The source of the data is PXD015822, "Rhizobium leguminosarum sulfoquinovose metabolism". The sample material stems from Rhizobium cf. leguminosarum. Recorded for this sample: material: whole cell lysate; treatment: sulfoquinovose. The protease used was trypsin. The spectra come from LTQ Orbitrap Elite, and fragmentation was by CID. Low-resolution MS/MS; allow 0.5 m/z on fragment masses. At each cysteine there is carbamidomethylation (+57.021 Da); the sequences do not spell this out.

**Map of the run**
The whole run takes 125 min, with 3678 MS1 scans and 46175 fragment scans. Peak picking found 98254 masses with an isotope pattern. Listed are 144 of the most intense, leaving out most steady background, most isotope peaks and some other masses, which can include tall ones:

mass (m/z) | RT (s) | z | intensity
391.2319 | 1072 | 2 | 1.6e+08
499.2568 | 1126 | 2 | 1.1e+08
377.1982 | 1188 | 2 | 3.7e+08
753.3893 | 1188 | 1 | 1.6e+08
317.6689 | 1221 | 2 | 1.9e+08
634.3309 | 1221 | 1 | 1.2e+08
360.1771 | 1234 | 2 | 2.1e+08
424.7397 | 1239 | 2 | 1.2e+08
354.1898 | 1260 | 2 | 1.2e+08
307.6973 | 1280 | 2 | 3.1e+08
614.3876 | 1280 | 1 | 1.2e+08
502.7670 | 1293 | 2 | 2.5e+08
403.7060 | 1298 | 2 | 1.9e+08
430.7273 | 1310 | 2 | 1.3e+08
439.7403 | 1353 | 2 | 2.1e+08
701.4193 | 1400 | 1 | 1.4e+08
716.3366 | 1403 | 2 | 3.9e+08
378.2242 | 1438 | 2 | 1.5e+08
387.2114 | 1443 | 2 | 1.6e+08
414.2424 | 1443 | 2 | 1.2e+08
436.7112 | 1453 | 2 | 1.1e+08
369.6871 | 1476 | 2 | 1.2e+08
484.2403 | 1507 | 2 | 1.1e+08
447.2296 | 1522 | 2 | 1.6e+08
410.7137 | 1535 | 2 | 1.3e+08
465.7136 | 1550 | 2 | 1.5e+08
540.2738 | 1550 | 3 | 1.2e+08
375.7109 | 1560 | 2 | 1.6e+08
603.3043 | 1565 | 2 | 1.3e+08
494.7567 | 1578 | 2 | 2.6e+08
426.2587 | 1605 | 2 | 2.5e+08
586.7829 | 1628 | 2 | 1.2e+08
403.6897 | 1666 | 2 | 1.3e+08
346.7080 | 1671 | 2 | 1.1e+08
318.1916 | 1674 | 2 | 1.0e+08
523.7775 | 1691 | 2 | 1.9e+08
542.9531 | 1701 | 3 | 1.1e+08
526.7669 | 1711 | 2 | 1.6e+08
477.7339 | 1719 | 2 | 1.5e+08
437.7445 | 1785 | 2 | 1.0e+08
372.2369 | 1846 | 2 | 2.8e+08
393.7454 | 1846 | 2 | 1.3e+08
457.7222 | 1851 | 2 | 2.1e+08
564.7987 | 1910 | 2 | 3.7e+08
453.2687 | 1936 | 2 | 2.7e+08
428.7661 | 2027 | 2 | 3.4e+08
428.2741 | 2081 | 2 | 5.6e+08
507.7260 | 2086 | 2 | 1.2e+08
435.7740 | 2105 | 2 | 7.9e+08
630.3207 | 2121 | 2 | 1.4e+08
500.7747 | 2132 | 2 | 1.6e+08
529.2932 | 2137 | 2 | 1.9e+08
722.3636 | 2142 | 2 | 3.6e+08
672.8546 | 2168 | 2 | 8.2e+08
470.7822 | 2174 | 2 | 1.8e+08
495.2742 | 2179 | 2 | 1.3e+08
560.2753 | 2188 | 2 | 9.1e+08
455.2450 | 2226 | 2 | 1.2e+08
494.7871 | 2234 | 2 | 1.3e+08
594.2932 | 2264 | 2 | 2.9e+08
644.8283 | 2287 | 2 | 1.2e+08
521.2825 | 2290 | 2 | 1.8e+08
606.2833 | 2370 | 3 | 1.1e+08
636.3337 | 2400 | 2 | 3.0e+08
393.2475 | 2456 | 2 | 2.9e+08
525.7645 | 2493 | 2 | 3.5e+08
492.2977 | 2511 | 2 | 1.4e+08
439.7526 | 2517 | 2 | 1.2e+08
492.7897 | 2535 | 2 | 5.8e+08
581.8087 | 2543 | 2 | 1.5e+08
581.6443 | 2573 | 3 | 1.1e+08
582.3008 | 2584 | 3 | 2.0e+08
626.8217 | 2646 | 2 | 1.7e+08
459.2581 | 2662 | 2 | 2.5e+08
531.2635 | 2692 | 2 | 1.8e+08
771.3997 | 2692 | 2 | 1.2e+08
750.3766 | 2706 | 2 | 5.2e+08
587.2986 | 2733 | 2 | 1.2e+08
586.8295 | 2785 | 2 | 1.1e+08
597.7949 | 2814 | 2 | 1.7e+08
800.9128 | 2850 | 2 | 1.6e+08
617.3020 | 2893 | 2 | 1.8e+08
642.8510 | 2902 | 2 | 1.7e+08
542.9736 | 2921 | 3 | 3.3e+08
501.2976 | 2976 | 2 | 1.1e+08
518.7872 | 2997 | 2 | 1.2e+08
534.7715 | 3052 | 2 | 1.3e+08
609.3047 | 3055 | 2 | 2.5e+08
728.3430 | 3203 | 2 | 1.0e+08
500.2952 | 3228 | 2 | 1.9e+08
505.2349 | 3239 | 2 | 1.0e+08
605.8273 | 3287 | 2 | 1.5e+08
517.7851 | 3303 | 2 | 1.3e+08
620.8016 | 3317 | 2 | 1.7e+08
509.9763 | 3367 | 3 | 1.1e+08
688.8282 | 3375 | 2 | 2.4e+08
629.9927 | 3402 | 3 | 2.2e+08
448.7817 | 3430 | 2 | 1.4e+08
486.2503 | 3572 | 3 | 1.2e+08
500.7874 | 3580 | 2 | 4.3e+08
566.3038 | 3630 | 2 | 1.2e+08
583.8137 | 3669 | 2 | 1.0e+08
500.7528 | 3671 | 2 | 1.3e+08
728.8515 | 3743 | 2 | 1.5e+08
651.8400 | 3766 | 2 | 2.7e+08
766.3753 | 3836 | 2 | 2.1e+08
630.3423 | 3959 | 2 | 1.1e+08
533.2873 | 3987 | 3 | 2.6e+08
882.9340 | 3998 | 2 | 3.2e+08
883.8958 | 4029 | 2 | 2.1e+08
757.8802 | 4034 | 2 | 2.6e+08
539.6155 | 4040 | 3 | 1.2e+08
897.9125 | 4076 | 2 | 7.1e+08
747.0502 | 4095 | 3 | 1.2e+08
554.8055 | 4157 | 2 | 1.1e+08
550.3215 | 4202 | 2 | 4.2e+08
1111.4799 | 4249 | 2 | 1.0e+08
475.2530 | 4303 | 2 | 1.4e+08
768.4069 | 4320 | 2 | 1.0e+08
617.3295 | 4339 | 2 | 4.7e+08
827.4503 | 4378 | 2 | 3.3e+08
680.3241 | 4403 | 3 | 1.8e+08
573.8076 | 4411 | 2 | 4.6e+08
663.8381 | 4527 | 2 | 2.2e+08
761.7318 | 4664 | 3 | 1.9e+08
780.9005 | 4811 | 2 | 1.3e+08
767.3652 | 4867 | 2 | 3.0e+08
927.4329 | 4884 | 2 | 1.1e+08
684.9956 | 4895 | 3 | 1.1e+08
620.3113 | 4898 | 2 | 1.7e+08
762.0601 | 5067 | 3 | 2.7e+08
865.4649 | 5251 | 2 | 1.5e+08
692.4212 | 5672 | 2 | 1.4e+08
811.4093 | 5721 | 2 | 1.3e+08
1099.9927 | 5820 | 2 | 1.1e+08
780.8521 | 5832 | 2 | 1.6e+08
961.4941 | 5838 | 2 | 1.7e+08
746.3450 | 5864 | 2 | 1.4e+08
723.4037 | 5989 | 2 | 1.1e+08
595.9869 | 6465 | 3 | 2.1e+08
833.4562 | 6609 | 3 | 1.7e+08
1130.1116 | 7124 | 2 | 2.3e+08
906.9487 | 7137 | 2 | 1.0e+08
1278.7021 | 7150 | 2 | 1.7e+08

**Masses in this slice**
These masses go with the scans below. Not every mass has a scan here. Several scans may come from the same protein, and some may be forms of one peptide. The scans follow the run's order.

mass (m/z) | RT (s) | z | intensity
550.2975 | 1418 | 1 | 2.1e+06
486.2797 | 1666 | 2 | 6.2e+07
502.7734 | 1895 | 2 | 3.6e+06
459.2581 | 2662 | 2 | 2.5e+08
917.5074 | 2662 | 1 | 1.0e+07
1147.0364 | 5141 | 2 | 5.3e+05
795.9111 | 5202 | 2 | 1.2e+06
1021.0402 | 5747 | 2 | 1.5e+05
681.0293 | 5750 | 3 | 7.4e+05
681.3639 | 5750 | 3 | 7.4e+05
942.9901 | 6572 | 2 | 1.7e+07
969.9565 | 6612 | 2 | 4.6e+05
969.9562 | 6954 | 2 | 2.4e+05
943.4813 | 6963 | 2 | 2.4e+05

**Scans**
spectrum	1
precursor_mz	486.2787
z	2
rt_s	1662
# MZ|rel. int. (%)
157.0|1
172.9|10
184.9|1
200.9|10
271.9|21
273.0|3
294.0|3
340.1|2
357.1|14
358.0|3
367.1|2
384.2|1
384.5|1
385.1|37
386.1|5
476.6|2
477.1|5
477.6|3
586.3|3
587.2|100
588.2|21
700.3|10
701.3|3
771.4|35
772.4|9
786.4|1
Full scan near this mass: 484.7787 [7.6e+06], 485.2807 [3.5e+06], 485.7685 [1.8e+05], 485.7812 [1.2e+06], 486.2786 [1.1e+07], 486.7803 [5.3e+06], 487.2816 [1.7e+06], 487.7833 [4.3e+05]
Possible identities:
#1 SLAIPAGSQK, 80%
Ion assignments:
587.2 y6
294.0 y6(2+)
700.3 y7
771.4 y8
200.9 b2
271.9 b3
385.1 b4
367.1 b4-H2O
172.9 a2
357.1 a4
477.1 precursor-H2O(2+)
588.2 y6 iso1
701.3 y7 iso1
772.4 y8 iso1

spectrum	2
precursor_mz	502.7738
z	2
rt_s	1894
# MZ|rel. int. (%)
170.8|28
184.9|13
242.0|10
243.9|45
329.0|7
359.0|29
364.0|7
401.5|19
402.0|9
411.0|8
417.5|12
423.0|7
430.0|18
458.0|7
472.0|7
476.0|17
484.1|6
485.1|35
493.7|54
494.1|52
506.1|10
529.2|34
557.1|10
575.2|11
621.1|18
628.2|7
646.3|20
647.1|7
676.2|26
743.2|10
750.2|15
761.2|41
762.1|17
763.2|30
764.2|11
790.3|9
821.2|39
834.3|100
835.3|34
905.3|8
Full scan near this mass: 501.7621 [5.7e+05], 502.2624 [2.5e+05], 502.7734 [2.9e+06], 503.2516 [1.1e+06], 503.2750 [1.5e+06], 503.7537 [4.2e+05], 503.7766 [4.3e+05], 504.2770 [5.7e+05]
Possible identities:
#1 VAASFVADPK, 99%
Ion assignments:
243.9 y2
359.0 y3
430.0 y4
529.2 y5
676.2 y6
763.2 y7
834.3 y8
417.5 y8(2+)
905.3 y9
170.8 b2
242.0 b3
329.0 b4
476.0 b5
575.2 b6
646.3 b7
761.2 b8
458.0 b5-H2O
557.1 b6-H2O
628.2 b7-H2O
743.2 b8-H2O
493.7 precursor-H2O(2+)
762.1 b8 iso1
764.2 y7 iso1
835.3 y8 iso1

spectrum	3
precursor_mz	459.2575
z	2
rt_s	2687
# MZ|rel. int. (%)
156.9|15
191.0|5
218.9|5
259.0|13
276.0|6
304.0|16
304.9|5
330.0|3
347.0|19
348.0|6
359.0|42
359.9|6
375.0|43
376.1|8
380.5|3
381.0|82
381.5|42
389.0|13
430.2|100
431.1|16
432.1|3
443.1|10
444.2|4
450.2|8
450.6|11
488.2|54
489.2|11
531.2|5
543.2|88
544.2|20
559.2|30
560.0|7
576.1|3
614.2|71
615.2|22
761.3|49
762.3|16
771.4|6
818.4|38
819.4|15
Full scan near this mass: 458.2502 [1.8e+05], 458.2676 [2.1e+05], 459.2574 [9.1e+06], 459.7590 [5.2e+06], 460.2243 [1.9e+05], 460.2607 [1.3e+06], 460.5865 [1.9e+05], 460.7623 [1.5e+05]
Possible identities:
#1 VGFALAPDK, 99%
Ion assignments:
359.0 y3
430.2 y4
543.2 y5
614.2 y6
761.3 y7
381.0 y7(2+)
818.4 y8
156.9 b2
304.0 b3
375.0 b4
488.2 b5
559.2 b6
771.4 b8
276.0 a3
531.2 a6
450.2 precursor-H2O(2+)
359.9 y3 iso1
376.1 b4 iso1
431.1 y4 iso1
489.2 b5 iso1
544.2 y5 iso1
560.0 b6 iso1
615.2 y6 iso1
762.3 y7 iso1
819.4 y8 iso1

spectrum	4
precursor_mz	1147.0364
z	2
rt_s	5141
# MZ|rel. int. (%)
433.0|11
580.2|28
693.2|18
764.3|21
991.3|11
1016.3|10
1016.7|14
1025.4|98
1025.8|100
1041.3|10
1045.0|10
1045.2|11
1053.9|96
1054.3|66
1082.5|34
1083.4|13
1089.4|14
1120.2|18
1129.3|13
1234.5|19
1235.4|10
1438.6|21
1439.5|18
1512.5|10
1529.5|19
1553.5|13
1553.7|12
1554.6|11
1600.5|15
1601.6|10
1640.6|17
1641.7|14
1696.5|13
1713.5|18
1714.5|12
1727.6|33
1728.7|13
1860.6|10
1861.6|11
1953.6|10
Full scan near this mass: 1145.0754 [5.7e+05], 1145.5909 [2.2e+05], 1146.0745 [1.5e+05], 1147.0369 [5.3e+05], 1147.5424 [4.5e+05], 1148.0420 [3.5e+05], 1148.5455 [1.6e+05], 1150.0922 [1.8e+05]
Possible identities:
#1 DAGPPGASSN[Deamidated]GFNENLALFQTGK, 90%
#2 DAGPPGASSNGFN[Deamidated]ENLALFQTGK, 5%
These differ only in where the modification sits.
Ion assignments, assuming the first:
433.0 y4
580.2 y5
693.2 y6
764.3 y7
991.3 y9
1234.5 y11
1438.6 y13
1553.5 y14
1640.6 y15
1727.6 y16
1025.8 y20(2+)
1053.9 y21(2+)
1089.4 y22(2+)
1529.5 b16
1600.5 b17
1713.5 b18
1860.6 b19
1016.3 y20-H2O(2+)
1045.0 y21-H2O(2+)
1041.3 b12-H2O
1512.5 b16-NH3
1696.5 b18-NH3
1235.4 y11 iso1
1439.5 y13 iso1
1601.6 b17 iso1
1641.7 y15 iso1
1714.5 b18 iso1
1728.7 y16 iso1
1861.6 b19 iso1

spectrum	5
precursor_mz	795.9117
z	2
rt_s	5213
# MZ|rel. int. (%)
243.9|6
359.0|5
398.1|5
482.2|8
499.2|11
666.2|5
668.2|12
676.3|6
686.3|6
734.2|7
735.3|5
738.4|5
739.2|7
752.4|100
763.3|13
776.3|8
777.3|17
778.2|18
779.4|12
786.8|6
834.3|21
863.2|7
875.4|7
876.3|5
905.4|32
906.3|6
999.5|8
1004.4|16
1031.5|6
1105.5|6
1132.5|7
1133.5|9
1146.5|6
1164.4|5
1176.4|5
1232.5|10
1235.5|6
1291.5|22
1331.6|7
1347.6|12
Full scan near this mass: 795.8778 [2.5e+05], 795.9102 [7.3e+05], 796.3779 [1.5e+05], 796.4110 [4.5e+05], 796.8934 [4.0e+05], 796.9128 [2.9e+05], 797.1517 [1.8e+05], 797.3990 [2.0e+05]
Relative to scan 2, this peptide measures about 586.28 Da heavier. Shared peaks include scan 2's y2, y3, y6, y7, y8 and y9. Moved by the same mass: that scan's b7 to 1232.5 (b12 here), b8 to 1347.6 (b13 here).
Possible identities:
#1 WIDATVAASFVADPK, 99%
Ion assignments:
243.9 y2
359.0 y3
676.3 y6
763.3 y7
834.3 y8
905.4 y9
1004.4 y10
1105.5 y11
1176.4 y12
1291.5 y13
686.3 b6
1232.5 b12
1347.6 b13
398.1 b3-NH3
668.2 b6-H2O
739.2 b7-H2O
1133.5 a11
786.8 precursor-H2O(2+)
906.3 y9 iso1

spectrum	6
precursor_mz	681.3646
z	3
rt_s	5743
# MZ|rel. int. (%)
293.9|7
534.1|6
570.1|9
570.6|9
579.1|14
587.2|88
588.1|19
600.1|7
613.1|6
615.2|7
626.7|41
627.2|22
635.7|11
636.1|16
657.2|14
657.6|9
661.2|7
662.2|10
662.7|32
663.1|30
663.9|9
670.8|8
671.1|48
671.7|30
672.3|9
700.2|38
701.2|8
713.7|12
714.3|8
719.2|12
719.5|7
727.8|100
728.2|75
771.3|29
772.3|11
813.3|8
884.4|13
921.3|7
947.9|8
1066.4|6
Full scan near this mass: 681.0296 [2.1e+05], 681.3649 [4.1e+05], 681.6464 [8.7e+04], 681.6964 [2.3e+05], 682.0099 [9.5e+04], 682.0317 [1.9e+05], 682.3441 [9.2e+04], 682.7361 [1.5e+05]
Possible identities:
#1 RGNWLWAWSLAIPAGSQK selected as M+1, 90%
Ion assignments:
587.2 y6
293.9 y6(2+)
700.2 y7
771.3 y8
615.2 y12(2+)
627.2 b5
813.3 b6
636.1 b10(2+)
671.1 b11(2+)
727.8 b12(2+)
947.9 b17(2+)
626.7 b10-H2O(2+)
662.2 b11-H2O(2+)
570.1 y6-NH3 or b9-H2O(2+)
579.1 b9(2+) or y11(2+)
884.4 b7 or y9
588.1 y6 iso1
701.2 y7 iso1
772.3 y8 iso1

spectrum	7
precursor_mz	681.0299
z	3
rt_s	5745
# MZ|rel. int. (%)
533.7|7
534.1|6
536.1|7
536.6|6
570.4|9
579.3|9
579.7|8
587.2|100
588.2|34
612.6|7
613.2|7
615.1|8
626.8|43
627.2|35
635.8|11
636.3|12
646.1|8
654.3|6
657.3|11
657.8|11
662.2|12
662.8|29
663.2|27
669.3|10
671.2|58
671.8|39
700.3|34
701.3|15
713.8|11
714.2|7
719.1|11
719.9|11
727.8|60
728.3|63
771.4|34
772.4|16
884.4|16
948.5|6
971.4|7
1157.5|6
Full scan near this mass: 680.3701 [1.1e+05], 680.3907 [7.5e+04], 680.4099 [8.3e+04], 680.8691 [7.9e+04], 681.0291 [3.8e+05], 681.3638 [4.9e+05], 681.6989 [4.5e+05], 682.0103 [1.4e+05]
Possible identities:
#1 RGNWLWAWSLAIPAGSQK, 90%
Ion assignments:
587.2 y6
700.3 y7
771.4 y8
971.4 y10
627.2 b5
636.3 b10(2+)
671.2 b11(2+)
728.3 b12(2+)
626.8 b10-H2O(2+)
662.2 b11-H2O(2+)
570.4 b9-H2O(2+) or y11-H2O(2+)
579.3 y11(2+) or b9(2+)
884.4 b7 or y9
588.2 y6 iso1
701.3 y7 iso1
772.4 y8 iso1

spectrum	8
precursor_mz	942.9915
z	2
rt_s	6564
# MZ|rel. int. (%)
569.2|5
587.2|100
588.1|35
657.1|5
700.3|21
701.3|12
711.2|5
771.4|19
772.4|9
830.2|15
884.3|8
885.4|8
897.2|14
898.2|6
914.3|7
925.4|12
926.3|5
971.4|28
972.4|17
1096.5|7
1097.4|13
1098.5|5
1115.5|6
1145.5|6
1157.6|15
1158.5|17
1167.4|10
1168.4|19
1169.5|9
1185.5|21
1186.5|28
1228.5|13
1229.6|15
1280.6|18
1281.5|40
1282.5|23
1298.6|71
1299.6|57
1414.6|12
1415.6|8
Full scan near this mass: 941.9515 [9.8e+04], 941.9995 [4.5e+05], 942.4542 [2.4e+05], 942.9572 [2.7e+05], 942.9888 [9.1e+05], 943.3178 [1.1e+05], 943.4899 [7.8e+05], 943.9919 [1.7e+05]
Relative to scan 7, the neutral mass is about 156.10 Da lighter. Shared peaks include that scan's y6, y7, y8 and y10.
Possible identities:
#1 GNWLWAWSLAIPAGSQK, 99%
Ion assignments:
587.2 y6
700.3 y7
771.4 y8
884.3 y9
971.4 y10
1157.6 y11
1228.5 y12
1414.6 y13
657.1 b5
914.3 b7
1185.5 b10
1298.6 b11
569.2 y6-H2O
711.2 b6-NH3
897.2 b7-NH3
1096.5 b9-H2O
1097.4 b9-NH3
1167.4 b10-H2O
1168.4 b10-NH3
1280.6 b11-H2O
1281.5 b11-NH3
588.1 y6 iso1
701.3 y7 iso1
772.4 y8 iso1
898.2 b7-NH3 iso1
972.4 y10 iso1
1098.5 b9-NH3 iso1
1169.5 b10-NH3 iso1
1282.5 b11-NH3 iso1
1299.6 b11 iso1
1415.6 y13 iso1

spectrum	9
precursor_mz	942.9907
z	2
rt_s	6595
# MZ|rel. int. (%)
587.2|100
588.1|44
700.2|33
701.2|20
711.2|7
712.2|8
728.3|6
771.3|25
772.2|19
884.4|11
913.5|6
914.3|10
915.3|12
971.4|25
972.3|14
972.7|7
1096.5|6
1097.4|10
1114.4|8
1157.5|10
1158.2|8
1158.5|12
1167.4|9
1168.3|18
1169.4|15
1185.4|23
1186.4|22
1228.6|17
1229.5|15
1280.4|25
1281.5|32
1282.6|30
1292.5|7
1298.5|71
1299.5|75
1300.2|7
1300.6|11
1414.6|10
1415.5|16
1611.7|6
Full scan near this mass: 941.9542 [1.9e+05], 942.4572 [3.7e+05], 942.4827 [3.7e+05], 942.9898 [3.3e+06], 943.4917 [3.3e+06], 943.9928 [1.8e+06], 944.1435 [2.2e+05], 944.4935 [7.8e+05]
The same precursor as scan 8. Recurring here: scan 8's y6, y7, y8, y9, y10, y11, y12 and y13.
Possible identities:
#1 GNWLWAWSLAIPAGSQK, 99%
Ion assignments:
587.2 y6
700.2 y7
771.3 y8
884.4 y9
971.4 y10
1157.5 y11
1228.6 y12
1414.6 y13
728.3 b6
914.3 b7
1114.4 b9
1185.4 b10
1298.5 b11
711.2 b6-NH3
1096.5 b9-H2O
1097.4 b9-NH3
1281.5 b11-NH3
588.1 y6 iso1
972.3 y10 iso1
1229.5 y12 iso1
1282.6 b11-NH3 iso1

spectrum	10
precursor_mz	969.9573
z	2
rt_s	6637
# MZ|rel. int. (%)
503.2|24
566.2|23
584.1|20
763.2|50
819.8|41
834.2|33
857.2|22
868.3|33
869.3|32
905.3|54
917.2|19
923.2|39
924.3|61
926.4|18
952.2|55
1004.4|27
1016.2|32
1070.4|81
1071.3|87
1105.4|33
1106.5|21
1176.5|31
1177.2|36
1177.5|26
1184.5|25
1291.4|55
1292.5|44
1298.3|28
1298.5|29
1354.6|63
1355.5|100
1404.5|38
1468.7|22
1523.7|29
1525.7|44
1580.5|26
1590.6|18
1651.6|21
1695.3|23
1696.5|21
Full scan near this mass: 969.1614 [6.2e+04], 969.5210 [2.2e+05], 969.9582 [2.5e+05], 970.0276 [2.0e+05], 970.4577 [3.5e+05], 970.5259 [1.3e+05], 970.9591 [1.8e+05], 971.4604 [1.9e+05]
Against scan 5, the neutral mass is about 348.09 Da heavier. Shared peaks include that scan's y9, y10, y12 and y13. Shifted by that mass: that scan's b12 to 1580.5 (b15 here), b13 to 1695.3 (b16 here).
Possible identities:
#1 CGMWIDATVAASFVADPK, 99%
Ion assignments:
905.3 y9
1004.4 y10
503.2 y10(2+)
1176.5 y12
1291.4 y13
1404.5 y14
1590.6 y15
1580.5 b15
1695.3 b16
917.2 b8-H2O
1016.2 b9-H2O
763.2 b6 or y7
834.2 y8 or b7
1105.4 y11 or b10
1292.5 y13 iso1
1696.5 b16 iso1

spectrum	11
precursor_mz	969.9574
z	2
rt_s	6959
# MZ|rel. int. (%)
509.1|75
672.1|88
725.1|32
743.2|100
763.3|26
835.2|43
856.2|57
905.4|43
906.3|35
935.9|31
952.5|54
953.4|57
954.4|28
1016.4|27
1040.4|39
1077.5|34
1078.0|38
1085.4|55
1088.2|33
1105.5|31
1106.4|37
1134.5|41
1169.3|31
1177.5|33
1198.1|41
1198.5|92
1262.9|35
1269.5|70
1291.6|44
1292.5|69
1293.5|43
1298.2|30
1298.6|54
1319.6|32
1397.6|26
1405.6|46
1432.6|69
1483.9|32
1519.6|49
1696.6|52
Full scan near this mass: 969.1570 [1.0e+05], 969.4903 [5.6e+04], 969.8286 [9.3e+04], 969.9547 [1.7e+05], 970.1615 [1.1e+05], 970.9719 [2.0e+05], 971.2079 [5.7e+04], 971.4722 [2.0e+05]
Possible identities:
#1 CGMWIDATVAASFVADPK, 90%
Ion assignments:
905.4 y9
1291.6 y13
1016.4 b9-H2O
763.3 b6 or y7
1105.5 y11 or b10

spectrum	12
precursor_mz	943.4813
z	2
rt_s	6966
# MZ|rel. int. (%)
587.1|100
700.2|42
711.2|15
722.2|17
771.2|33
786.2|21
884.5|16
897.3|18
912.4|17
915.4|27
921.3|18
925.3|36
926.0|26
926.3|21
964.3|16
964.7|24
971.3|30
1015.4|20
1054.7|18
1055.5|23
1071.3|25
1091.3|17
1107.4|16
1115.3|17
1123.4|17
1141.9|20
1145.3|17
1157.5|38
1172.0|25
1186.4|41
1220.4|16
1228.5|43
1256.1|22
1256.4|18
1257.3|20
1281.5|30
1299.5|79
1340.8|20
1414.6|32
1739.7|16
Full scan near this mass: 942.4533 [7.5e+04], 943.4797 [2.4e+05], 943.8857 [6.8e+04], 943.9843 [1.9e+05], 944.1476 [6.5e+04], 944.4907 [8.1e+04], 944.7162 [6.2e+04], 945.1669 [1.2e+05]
Against scan 8, this peptide measures about 0.98 Da heavier. Recurring here: that scan's y6, y7, y8, y9, y10, y11, y12 and y13.
Possible identities:
#1 GN[Deamidated]WLWAWSLAIPAGSQK, 95%
Ion assignments:
587.1 y6
700.2 y7
771.2 y8
884.5 y9
971.3 y10
1157.5 y11
1228.5 y12
1414.6 y13
1115.3 b9
1186.4 b10
1299.5 b11
1739.7 b16
711.2 b6-H2O
897.3 b7-H2O
1281.5 b11-H2O
915.4 b7 or y16(2+)

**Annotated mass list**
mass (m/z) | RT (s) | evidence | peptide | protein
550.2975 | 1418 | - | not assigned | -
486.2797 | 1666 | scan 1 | SLAIPAGSQK (uncertain) | Sugar ABC transporter substrate-binding protein (A0A7Y2W7J9), if the peptide is right
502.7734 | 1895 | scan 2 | VAASFVADPK | Sugar ABC transporter substrate-binding protein (A0A7Y2W7J9)
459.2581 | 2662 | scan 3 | VGFALAPDK | Sugar ABC transporter substrate-binding protein (A0A7Y2W7J9)
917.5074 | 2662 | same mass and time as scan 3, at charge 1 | VGFALAPDK | Sugar ABC transporter substrate-binding protein (A0A7Y2W7J9)
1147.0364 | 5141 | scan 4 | DAGPPGASSN[Deamidated]GFNENLALFQTGK (site uncertain) | Sugar ABC transporter substrate-binding protein (A0A7Y2W7J9)
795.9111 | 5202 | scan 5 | WIDATVAASFVADPK | Sugar ABC transporter substrate-binding protein (A0A7Y2W7J9)
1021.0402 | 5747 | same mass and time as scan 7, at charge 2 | RGNWLWAWSLAIPAGSQK | Sugar ABC transporter substrate-binding protein (A0A7Y2W7J9)
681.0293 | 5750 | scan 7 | RGNWLWAWSLAIPAGSQK | Sugar ABC transporter substrate-binding protein (A0A7Y2W7J9)
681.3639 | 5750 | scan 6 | RGNWLWAWSLAIPAGSQK selected as M+1 | Sugar ABC transporter substrate-binding protein (A0A7Y2W7J9)
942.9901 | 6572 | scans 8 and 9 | GNWLWAWSLAIPAGSQK | Sugar ABC transporter substrate-binding protein (A0A7Y2W7J9)
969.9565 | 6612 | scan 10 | CGMWIDATVAASFVADPK | Sugar ABC transporter substrate-binding protein (A0A7Y2W7J9)
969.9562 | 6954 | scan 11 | CGMWIDATVAASFVADPK | Sugar ABC transporter substrate-binding protein (A0A7Y2W7J9)
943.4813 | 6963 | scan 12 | GN[Deamidated]WLWAWSLAIPAGSQK | Sugar ABC transporter substrate-binding protein (A0A7Y2W7J9)

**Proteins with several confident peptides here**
- Scans 2, 3, 4, 5, 6, 7, 8, 9, 10, 11 and 12: 7 peptides of Sugar ABC transporter substrate-binding protein (HLI17_24965, A0A7Y2W7J9, Rhizobium laguerreae). These scans cover residues 232-272, 280-288 and 293-310 of its 436 residues. Scan 1 may belong here too.